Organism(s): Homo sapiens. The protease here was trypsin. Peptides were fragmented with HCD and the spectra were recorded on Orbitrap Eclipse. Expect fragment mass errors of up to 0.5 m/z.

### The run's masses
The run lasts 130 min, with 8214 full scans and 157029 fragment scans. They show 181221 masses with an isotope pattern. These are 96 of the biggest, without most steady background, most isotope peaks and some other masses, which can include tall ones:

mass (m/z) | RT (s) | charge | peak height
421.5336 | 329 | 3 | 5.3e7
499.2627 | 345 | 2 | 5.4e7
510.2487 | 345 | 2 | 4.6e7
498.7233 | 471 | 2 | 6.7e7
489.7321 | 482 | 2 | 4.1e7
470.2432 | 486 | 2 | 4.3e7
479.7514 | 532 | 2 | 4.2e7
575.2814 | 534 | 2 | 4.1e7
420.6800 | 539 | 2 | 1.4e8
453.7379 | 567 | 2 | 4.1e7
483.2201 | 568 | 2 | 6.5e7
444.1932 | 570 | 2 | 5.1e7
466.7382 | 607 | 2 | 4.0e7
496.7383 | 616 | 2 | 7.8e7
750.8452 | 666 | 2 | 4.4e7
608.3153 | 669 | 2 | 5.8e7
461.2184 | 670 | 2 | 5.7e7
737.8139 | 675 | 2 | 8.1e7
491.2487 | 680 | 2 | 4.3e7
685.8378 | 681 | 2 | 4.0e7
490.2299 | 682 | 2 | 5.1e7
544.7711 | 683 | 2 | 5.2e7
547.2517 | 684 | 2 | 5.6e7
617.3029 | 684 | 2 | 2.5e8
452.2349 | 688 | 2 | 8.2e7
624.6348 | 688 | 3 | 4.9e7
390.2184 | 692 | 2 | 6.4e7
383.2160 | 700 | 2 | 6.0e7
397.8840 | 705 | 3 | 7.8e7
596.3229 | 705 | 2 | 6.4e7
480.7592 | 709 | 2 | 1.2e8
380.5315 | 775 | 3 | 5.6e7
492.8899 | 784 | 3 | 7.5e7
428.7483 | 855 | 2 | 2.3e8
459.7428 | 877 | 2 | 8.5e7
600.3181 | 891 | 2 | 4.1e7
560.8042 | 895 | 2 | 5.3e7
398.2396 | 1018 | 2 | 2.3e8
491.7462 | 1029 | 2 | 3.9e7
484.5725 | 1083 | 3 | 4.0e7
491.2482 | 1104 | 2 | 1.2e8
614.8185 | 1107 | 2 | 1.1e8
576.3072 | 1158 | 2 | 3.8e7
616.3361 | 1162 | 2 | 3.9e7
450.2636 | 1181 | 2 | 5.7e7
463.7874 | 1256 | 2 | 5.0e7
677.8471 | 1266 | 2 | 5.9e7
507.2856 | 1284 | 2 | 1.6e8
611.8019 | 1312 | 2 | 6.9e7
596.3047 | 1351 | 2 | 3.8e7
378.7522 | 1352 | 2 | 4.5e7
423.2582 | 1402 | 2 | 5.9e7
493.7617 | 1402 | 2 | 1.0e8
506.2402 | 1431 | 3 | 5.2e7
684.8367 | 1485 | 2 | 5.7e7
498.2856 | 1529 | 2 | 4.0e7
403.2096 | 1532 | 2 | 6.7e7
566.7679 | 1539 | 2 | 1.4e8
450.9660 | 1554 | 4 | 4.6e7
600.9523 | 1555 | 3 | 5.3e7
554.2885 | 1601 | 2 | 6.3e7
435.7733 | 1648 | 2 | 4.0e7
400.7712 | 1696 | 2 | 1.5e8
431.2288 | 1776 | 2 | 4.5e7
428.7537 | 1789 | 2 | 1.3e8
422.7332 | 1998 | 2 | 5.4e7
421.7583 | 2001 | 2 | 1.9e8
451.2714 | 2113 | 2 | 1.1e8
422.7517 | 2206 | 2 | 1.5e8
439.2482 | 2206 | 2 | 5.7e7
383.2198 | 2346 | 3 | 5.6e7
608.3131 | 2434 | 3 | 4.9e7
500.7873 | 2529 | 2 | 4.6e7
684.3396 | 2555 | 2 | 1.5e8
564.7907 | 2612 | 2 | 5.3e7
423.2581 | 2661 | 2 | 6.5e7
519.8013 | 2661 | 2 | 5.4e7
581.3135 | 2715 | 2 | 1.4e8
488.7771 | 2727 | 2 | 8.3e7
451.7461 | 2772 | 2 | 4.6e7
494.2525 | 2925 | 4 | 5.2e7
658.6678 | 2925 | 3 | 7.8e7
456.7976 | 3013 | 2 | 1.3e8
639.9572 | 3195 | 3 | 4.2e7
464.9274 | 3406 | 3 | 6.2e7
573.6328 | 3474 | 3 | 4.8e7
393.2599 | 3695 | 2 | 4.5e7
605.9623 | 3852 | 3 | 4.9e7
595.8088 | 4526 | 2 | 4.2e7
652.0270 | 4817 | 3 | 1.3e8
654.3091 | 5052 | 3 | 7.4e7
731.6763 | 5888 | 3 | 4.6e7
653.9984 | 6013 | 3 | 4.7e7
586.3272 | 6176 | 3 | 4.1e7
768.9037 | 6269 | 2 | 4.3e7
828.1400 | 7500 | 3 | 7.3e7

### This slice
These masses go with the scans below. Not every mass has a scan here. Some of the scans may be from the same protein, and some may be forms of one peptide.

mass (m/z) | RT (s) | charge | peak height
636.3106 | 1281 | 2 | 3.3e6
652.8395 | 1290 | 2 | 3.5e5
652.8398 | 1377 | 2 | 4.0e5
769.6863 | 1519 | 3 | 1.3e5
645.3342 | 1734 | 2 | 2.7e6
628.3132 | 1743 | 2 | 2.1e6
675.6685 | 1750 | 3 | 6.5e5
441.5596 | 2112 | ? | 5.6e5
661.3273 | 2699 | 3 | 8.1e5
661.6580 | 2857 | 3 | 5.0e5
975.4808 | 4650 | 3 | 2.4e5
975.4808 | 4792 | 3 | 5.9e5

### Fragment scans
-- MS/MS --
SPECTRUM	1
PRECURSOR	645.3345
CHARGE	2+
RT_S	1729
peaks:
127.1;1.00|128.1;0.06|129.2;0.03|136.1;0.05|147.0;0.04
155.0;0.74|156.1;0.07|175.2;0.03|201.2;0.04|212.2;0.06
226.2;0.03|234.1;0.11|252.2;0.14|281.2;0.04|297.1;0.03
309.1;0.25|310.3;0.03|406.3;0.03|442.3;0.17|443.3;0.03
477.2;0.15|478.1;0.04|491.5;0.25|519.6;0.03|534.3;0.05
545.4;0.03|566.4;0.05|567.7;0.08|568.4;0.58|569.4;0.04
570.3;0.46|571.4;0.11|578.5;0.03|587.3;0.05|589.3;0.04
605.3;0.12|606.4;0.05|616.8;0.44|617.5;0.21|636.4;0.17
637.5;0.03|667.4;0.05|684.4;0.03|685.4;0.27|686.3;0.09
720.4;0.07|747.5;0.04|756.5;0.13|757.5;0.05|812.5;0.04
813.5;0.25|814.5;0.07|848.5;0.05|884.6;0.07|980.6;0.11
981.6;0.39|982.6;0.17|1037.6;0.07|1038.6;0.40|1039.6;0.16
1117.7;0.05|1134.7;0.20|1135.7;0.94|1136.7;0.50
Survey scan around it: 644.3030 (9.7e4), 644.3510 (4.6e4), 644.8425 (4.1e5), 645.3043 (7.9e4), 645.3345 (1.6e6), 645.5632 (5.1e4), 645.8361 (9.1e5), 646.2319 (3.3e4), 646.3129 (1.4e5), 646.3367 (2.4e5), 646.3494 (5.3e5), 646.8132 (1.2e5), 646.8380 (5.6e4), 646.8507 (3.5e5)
Candidate: GPPGPAGAN[Deamidated]GAPGLR
Assignment confidence: 99%
From: Collagen alpha-1(III) chain (COL3A1, P02461)
Annotated peaks: y1 at 175.2, y4 at 442.3, y6 at 570.3, y7 at 685.4, y8 at 756.5, y9 at 813.5, y10 at 884.6, y11 at 981.6, y11++ at 491.5, y12 at 1038.6, y13 at 1135.7, y13++ at 568.4, y14++ at 616.8, b2 at 155.0, b3 at 252.2, b4 at 309.1, b5 at 406.3, b6 at 477.2, b7 at 534.3, b8 at 605.3, b9 at 720.4, b11 at 848.5, y7-H2O at 667.4, y13-H2O at 1117.7, b3-H2O at 234.1, b8-H2O at 587.3, a2 at 127.1, a4 at 281.2, prec-H2O++ at 636.4, y4 iso1 at 443.3, b6 iso1 at 478.1, y6 iso1 at 571.4, b8 iso1 at 606.4, y7 iso1 at 686.3, y8 iso1 at 757.5, y9 iso1 at 814.5, y11 iso1 at 982.6, y12 iso1 at 1039.6, y13 iso1 at 1136.7

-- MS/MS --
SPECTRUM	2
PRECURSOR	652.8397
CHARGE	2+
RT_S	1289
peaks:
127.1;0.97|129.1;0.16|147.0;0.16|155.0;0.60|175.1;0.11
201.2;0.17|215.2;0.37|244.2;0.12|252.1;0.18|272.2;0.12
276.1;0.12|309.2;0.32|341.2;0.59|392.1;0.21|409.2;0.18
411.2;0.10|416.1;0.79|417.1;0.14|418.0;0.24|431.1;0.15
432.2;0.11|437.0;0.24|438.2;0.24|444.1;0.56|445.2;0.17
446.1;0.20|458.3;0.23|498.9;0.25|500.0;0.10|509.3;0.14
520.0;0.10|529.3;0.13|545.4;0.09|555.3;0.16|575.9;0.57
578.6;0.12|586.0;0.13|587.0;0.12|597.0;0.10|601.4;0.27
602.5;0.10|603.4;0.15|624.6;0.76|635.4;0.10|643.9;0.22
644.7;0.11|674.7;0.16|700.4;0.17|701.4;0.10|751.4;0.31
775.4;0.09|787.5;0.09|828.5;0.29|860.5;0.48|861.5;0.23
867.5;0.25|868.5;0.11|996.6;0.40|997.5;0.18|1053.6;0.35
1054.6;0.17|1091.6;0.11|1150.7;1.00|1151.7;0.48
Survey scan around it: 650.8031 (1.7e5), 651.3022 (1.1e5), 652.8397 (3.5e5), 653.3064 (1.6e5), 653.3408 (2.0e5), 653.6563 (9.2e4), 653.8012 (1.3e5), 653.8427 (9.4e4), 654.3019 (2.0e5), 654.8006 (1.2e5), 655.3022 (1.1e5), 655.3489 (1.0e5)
Compared with scan 1, this peptide measures about 15.01 Da heavier. Shared peaks include scan 1's b2, b3, b4 and y1. Shifted by that mass, divided by the ion's charge: that scan's y7 to 700.4, y9 to 828.5, y11 to 996.6, y11++ to 498.9, y12 to 1053.6.
Candidate: GPPGPAGANGAP[Oxidation]GLR
Assignment confidence: 70%
From: Collagen alpha-1(III) chain (COL3A1, P02461), if the peptide is right
Annotated peaks: y1 at 175.1, y4 at 458.3, y5 at 529.3, y7 at 700.4, y9 at 828.5, y11 at 996.6, y11++ at 498.9, y12 at 1053.6, y13 at 1150.7, y13++ at 575.9, y14++ at 624.6, b2 at 155.0, b3 at 252.1, b4 at 309.2, a2 at 127.1, prec-H2O++ at 643.9, y11 iso1 at 997.5, y12 iso1 at 1054.6, y13 iso1 at 1151.7

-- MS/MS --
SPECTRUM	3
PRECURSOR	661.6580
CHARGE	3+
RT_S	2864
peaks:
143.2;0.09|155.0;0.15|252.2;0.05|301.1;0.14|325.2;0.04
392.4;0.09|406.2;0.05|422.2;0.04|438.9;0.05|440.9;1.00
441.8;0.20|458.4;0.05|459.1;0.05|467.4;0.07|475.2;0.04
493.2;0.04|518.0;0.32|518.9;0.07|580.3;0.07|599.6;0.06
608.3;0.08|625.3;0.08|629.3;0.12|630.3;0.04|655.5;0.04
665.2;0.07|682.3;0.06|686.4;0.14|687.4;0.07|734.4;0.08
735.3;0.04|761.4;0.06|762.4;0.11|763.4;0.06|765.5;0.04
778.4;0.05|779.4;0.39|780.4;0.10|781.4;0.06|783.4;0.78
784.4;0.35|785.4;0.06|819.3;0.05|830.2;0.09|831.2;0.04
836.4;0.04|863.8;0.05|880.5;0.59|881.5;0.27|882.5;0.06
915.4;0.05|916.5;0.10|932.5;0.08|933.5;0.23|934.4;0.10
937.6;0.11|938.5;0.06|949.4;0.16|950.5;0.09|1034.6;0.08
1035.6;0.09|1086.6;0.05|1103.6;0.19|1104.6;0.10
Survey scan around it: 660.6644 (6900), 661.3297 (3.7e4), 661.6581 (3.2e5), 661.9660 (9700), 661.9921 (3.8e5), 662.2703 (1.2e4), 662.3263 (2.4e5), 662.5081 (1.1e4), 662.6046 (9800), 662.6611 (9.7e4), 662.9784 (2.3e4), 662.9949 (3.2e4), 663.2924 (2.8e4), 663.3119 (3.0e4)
Candidate: GLPGPPGSN[Deamidated]GNPGPPGPSGSPGK
Assignment confidence: 90%
From: Collagen alpha-1(III) chain (COL3A1, P02461)
Annotated peaks: y3 at 301.1, y7 at 629.3, y8 at 686.4, y9 at 783.4, y9++ at 392.4, y10 at 880.5, y10++ at 440.9, y11 at 937.6, y12 at 1034.6, y12++ at 518.0, y19++ at 830.2, b4 at 325.2, b5 at 422.2, b9 at 778.4, b11 at 949.4, b11++ at 475.2, b13 at 1103.6, y9-H2O at 765.5, b11-NH3 at 932.5, b13-NH3 at 1086.6, a2 at 143.2, y7 iso1 at 630.3, y8 iso1 at 687.4, y9 iso1 at 784.4, y10 iso1 at 881.5, y11 iso1 at 938.5, b11 iso1 at 950.5, b13 iso1 at 1104.6

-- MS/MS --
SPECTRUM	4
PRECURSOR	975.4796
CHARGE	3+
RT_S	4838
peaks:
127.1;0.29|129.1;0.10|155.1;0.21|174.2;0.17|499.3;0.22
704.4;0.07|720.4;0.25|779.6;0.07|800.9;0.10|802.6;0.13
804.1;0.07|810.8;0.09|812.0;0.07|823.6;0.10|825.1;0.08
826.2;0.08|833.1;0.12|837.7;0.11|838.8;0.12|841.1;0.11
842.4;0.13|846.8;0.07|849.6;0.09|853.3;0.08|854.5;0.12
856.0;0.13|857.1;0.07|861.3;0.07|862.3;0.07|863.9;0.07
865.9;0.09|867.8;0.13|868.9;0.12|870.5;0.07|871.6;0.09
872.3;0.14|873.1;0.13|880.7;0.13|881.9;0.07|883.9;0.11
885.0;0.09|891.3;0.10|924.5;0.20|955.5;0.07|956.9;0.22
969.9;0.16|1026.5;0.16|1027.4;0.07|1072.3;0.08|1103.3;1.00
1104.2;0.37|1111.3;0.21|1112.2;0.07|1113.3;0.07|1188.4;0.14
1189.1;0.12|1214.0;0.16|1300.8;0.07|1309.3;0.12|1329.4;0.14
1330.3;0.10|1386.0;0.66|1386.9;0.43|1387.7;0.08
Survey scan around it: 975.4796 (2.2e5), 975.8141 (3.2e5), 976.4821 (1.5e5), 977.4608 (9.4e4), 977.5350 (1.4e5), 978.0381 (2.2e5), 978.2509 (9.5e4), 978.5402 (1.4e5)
Candidate: GPP[Oxidation]GPQGLPGLAGTAGEPGRDGNPGSDGLPGR
Assignment confidence: 35%
From: Collagen alpha-1(III) chain (COL3A1, P02461), if the peptide is right
Annotated peaks: y5 at 499.3, y11 at 1026.5, y24++ at 1103.3, y26++ at 1188.4, y28++ at 1300.8, y28+++ at 867.8, y29++ at 1329.4, y30++ at 1386.0, b2 at 155.1, b8 at 720.4, b27++ at 1214.0, a2 at 127.1, y11 iso1 at 1027.4

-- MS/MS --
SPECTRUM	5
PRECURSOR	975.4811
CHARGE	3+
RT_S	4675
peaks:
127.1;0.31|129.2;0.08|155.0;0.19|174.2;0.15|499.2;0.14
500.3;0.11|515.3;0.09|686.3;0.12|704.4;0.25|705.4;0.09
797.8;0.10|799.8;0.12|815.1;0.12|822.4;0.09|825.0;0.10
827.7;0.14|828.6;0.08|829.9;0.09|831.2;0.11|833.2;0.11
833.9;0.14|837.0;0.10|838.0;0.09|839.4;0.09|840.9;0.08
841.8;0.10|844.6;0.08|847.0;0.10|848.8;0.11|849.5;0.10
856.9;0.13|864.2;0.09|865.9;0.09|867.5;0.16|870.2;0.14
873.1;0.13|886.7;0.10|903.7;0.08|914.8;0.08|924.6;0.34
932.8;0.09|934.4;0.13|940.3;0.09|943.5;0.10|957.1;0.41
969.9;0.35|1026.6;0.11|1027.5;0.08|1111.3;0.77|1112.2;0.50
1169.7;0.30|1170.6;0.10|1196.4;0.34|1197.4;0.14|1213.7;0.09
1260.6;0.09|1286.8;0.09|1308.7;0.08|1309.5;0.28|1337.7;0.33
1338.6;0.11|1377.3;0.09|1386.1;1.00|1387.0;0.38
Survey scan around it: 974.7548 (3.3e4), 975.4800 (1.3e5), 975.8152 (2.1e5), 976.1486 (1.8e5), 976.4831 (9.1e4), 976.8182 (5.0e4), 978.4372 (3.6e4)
Candidate: GPPGPQGLPGLAGTAGEP[Oxidation]GRDGNPGSDGLPGR
Assignment confidence: 15%
Alternatives: GPPGPQGLP[Oxidation]GLAGTAGEPGRDGNPGSDGLPGR, 10%; GPPGPQGLPGLAGTAGEPGRDGNP[Oxidation]GSDGLPGR, 5%
These differ only in where the modification sits.
From: Collagen alpha-1(III) chain (COL3A1, P02461), if the peptide is right
Annotated peaks (best match): y5 at 499.2, y17++ at 827.7, y24++ at 1111.3, y26++ at 1196.4, y27++ at 1260.6, y27+++ at 840.9, y28++ at 1308.7, y28+++ at 873.1, y30++ at 1386.1, y30+++ at 924.6, b2 at 155.0, b8 at 704.4, b27++ at 1213.7, b8-H2O at 686.3, a2 at 127.1, y11 or b23-H2O++ at 1026.6, b8 iso1 at 705.4

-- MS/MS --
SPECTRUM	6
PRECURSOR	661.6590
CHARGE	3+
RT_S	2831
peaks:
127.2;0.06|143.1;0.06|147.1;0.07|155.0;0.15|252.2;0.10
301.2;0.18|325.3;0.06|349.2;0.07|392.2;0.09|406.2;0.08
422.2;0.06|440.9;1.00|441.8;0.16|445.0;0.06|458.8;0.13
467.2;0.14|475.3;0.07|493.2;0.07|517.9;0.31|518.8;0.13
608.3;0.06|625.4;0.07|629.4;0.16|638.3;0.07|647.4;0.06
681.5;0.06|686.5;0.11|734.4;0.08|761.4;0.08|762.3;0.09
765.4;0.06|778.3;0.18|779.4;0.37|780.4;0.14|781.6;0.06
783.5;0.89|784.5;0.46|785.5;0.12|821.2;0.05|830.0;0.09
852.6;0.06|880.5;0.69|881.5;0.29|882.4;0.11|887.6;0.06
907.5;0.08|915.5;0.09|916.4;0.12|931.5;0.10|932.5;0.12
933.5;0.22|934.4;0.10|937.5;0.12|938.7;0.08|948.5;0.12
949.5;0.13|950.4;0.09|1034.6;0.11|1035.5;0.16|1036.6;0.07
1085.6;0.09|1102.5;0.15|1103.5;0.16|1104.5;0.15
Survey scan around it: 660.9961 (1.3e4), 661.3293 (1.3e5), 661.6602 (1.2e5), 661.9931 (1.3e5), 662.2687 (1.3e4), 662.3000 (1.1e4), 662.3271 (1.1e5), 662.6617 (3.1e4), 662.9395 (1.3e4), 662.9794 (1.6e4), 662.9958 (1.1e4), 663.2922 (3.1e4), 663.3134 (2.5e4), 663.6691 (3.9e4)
The same precursor as scan 3. The peaks in common include scan 3's y9, y9++, y10, y10++, y11, y12, y12++ and y19++.
Candidate: GLPGPPGSN[Deamidated]GNPGPPGPSGSPGK
Assignment confidence: 85%
From: Collagen alpha-1(III) chain (COL3A1, P02461)
Annotated peaks: y1 at 147.1, y3 at 301.2, y7 at 629.4, y8 at 686.5, y9 at 783.5, y9++ at 392.2, y10 at 880.5, y10++ at 440.9, y11 at 937.5, y12 at 1034.6, y12++ at 517.9, y19++ at 830.0, b4 at 325.3, b5 at 422.2, b9 at 778.3, b11 at 949.5, b11++ at 475.3, b13 at 1103.5, y9-H2O at 765.4, a2 at 143.1, y9 iso1 at 784.5, y10 iso1 at 881.5, b11 iso1 at 950.4

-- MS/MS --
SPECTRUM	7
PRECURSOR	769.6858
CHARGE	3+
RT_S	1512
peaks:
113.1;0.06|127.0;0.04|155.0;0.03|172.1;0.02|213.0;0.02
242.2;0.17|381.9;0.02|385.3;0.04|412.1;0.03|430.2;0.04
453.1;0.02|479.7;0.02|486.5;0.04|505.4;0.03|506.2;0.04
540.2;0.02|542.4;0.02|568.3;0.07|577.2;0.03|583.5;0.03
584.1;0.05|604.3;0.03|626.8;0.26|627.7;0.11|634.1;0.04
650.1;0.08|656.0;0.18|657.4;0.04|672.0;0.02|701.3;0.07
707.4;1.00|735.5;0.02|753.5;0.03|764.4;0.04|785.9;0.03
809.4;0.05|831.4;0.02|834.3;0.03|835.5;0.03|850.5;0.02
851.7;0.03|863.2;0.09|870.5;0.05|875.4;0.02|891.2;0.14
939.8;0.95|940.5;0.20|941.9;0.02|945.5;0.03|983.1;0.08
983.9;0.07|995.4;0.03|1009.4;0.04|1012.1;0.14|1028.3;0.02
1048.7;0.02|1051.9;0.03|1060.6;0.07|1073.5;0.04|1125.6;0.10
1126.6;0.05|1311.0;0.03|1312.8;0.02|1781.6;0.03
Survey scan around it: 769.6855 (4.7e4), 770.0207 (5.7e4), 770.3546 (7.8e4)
Candidate: GMPGSPGGPGSDGKPGPPGSQGESGR
Assignment confidence: 90%
From: Collagen alpha-1(III) chain (COL3A1, P02461)
Annotated peaks: y5 at 505.4, y10++ at 486.5, y11 at 1028.3, y20++ at 891.2, y21++ at 939.8, y21+++ at 626.8, y22++ at 983.1, y24+++ at 707.4, b7 at 584.1, y22-NH3+++ or y22-H2O+++ at 650.1, y14++ or y22+++ at 656.0, y12 or y25++ at 1125.6

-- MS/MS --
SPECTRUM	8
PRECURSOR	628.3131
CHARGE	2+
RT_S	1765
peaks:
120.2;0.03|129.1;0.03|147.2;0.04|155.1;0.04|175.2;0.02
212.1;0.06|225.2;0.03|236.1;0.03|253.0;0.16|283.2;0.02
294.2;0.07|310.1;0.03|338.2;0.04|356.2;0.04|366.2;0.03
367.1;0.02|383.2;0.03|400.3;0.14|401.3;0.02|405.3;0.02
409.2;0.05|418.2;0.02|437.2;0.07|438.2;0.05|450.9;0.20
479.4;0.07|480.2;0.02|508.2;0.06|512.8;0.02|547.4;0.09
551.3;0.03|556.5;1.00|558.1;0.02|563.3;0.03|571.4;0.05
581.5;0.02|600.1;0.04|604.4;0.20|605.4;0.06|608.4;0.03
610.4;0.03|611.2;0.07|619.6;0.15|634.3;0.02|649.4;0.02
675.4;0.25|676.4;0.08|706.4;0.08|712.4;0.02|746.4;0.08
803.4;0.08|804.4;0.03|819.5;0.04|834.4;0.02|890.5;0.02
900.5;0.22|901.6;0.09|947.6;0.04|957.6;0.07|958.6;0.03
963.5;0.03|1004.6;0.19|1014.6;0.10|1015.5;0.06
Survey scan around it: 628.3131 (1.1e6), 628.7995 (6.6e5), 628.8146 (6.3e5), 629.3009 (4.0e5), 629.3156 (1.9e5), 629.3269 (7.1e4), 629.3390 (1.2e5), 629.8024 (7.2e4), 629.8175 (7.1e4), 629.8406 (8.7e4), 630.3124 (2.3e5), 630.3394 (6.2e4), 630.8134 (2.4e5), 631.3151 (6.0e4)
Candidate: GSPGGPGAAGFPGAR
Assignment confidence: 99%
From: Collagen alpha-1(III) chain (COL3A1, P02461)
Annotated peaks: y1 at 175.2, y4 at 400.3, y5 at 547.4, y6 at 604.4, y7 at 675.4, y8 at 746.4, y9 at 803.4, y10 at 900.5, y10++ at 450.9, y11 at 957.6, y11++ at 479.4, y12 at 1014.6, y13++ at 556.5, b5 at 356.2, b8-H2O at 563.3, b9-H2O at 634.3, prec-H2O++ at 619.6, imm F at 120.2, y4 iso1 at 401.3, y6 iso1 at 605.4, y7 iso1 at 676.4, y9 iso1 at 804.4, y10 iso1 at 901.6, y11 iso1 at 958.6, y12 iso1 at 1015.5

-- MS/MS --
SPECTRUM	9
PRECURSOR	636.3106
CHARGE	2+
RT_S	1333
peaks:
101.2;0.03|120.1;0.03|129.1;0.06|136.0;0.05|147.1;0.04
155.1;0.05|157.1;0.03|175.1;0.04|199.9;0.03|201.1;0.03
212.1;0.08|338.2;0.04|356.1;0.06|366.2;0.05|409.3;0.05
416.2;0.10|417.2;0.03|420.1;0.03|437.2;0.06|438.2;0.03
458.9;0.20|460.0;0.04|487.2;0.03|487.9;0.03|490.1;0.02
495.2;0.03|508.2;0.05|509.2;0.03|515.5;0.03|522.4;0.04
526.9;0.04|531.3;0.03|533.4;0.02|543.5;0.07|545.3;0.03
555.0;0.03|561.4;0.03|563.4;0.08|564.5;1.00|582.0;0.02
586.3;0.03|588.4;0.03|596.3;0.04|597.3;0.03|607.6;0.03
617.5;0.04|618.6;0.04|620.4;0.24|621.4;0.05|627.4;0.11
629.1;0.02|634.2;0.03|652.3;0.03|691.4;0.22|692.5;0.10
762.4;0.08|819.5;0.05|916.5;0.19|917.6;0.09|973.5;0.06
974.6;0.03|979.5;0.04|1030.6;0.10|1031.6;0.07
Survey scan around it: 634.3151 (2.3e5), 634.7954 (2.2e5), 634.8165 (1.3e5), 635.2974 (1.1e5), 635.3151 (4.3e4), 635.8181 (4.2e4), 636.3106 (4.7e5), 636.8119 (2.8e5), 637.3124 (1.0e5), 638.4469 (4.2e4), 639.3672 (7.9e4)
Compared with scan 8, this peptide measures about 16.00 Da heavier. The peaks in common include that scan's y1. Moved by the same mass: that scan's y4 to 416.2, y6 to 620.4, y7 to 691.4, y8 to 762.4, y9 to 819.5.
Candidate: GSPGGPGAAGFP[Oxidation]GAR
Assignment confidence: 70%
From: Collagen alpha-1(III) chain (COL3A1, P02461), if the peptide is right
Annotated peaks: y1 at 175.1, y4 at 416.2, y6 at 620.4, y7 at 691.4, y8 at 762.4, y9 at 819.5, y10 at 916.5, y10++ at 458.9, y11 at 973.5, y12 at 1030.6, y13++ at 564.5, b9 at 652.3, y5-H2O at 545.3, b5-H2O at 338.2, prec-H2O++ at 627.4, imm F at 120.1, y4 iso1 at 417.2, y6 iso1 at 621.4, y7 iso1 at 692.5, y10 iso1 at 917.6, y11 iso1 at 974.6, y12 iso1 at 1031.6

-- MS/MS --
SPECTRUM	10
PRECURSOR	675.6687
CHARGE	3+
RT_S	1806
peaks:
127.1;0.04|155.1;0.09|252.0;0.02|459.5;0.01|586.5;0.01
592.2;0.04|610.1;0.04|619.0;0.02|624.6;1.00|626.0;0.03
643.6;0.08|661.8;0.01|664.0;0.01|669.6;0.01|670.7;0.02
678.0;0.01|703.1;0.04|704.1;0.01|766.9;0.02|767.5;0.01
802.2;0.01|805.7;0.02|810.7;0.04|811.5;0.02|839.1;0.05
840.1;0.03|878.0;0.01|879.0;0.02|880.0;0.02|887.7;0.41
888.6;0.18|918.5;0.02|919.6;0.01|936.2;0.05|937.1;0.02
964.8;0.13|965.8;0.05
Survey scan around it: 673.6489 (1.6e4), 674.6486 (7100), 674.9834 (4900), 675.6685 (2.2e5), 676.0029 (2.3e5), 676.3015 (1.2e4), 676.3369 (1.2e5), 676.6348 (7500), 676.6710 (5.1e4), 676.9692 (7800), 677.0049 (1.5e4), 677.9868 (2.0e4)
Candidate: PGPPGSQGESGRPGPPGPSGPR
Assignment confidence: 99%
From: Collagen alpha-1(III) chain (COL3A1, P02461)
Annotated peaks: y10 at 918.5, y13++ at 610.1, y15++ at 703.1, y16++ at 766.9, y17++ at 810.7, y18++ at 839.1, y19++ at 887.7, y19+++ at 592.2, y20++ at 936.2, y20+++ at 624.6, y21++ at 964.8, y21+++ at 643.6, b2 at 155.1, b15-H2O++ at 670.7, a2 at 127.1, y10 iso1 at 919.6

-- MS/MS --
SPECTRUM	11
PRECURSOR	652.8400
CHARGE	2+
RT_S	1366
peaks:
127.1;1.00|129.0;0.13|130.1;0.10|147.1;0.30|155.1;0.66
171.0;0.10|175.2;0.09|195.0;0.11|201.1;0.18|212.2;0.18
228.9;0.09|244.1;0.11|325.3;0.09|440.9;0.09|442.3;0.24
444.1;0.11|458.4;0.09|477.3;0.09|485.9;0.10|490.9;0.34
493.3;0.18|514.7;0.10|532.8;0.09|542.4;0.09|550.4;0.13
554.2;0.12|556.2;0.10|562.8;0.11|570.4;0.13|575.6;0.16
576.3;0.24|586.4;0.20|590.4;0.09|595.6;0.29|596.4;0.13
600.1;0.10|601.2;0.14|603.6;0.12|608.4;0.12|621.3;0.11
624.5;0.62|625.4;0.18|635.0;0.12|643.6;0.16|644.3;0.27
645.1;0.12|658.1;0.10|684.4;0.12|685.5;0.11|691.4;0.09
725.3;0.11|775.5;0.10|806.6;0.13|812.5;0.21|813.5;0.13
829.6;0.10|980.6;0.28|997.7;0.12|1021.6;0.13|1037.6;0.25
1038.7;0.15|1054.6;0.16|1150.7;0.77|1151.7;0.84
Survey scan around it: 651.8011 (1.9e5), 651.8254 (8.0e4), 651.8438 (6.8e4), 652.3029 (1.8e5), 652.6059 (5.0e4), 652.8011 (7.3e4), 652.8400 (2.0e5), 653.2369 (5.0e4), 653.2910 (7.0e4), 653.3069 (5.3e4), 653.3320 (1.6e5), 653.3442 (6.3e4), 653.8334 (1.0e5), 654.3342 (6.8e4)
Relative to scan 1, this peptide measures about 15.01 Da heavier. Recurring here: scan 1's b2, y1, y4 and y6. Moved by the same mass, divided by the ion's charge: scan 1's y13 to 1150.7, y14++ to 624.5.
Candidate: GPP[Oxidation]GPAGANGAPGLR
Assignment confidence: 75%
From: Collagen alpha-1(III) chain (COL3A1, P02461), if the peptide is right
Annotated peaks: y1 at 175.2, y4 at 442.3, y6 at 570.4, y7 at 684.4, y9 at 812.5, y11 at 980.6, y11++ at 490.9, y12 at 1037.6, y13 at 1150.7, y14++ at 624.5, b2 at 155.1, b4 at 325.3, b6 at 493.3, b7 at 550.4, b8 at 621.3, a2 at 127.1, y9 iso1 at 813.5, y12 iso1 at 1038.7

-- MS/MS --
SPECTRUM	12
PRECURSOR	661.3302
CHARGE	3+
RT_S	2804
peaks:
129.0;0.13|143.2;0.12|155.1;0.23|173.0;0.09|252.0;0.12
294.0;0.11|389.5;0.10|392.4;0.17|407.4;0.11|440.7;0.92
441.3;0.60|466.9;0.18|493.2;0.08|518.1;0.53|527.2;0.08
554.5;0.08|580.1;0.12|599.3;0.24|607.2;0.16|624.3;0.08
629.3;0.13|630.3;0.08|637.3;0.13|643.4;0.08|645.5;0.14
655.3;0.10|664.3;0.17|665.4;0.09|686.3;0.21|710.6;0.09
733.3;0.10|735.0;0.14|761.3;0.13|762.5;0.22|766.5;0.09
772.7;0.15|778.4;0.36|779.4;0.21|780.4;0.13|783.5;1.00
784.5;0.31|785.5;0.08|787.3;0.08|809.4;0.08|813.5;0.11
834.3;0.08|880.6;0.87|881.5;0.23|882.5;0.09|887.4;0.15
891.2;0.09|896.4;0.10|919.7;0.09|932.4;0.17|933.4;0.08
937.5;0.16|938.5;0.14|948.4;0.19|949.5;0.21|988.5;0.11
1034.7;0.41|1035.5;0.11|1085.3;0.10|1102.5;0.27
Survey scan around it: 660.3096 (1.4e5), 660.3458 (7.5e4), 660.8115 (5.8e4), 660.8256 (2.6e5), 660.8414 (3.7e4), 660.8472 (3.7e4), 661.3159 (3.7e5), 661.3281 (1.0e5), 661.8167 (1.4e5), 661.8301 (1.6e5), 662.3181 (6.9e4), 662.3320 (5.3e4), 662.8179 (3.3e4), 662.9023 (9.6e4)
Against scan 3, this peptide measures about 0.98 Da lighter. Recurring here: that scan's y8, y9, y9++, y10, y10++, y11, y12 and y12++.
Candidate: GLPGPPGSNGNPGPPGPSGSPGK
Assignment confidence: 90%
From: Collagen alpha-1(III) chain (COL3A1, P02461)
Annotated peaks: y7 at 629.3, y8 at 686.3, y9 at 783.5, y9++ at 392.4, y10 at 880.6, y10++ at 440.7, y11 at 937.5, y12 at 1034.7, y12++ at 518.1, b10 at 834.3, b11 at 948.4, b13 at 1102.5, a2 at 143.2, y9 iso1 at 784.5, y10 iso1 at 881.5, y12 iso1 at 1035.5

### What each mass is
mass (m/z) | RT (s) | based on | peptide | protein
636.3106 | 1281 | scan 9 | GSPGGPGAAGFP[Oxidation]GAR (uncertain) | COL3A1, if the peptide is right
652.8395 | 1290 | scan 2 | GPPGPAGANGAP[Oxidation]GLR (uncertain) | COL3A1, if the peptide is right
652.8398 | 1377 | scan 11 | GPP[Oxidation]GPAGANGAPGLR (uncertain) | COL3A1, if the peptide is right
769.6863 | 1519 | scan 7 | GMPGSPGGPGSDGKPGPPGSQGESGR | COL3A1
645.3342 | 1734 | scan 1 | GPPGPAGAN[Deamidated]GAPGLR | COL3A1
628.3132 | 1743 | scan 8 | GSPGGPGAAGFPGAR | COL3A1
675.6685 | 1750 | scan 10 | PGPPGSQGESGRPGPPGPSGPR | COL3A1
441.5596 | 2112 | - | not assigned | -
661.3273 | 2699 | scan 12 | GLPGPPGSNGNPGPPGPSGSPGK | COL3A1
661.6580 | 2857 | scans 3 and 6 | GLPGPPGSN[Deamidated]GNPGPPGPSGSPGK | COL3A1
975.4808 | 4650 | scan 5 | GPPGPQGLPGLAGTAGEP[Oxidation]GRDGNPGSDGLPGR (only a guess) | COL3A1, if the peptide is right
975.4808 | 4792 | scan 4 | GPP[Oxidation]GPQGLPGLAGTAGEPGRDGNPGSDGLPGR (only a guess) | COL3A1, if the peptide is right

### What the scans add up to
- Scans 1, 3, 6, 7, 8, 10 and 12: 5 peptides of Collagen alpha-1(III) chain (COL3A1, P02461). These scans cover residues 414-428, 537-572 and 864-901 of its 1466 residues. Scans 2, 4, 5, 9 and 11 may belong here too.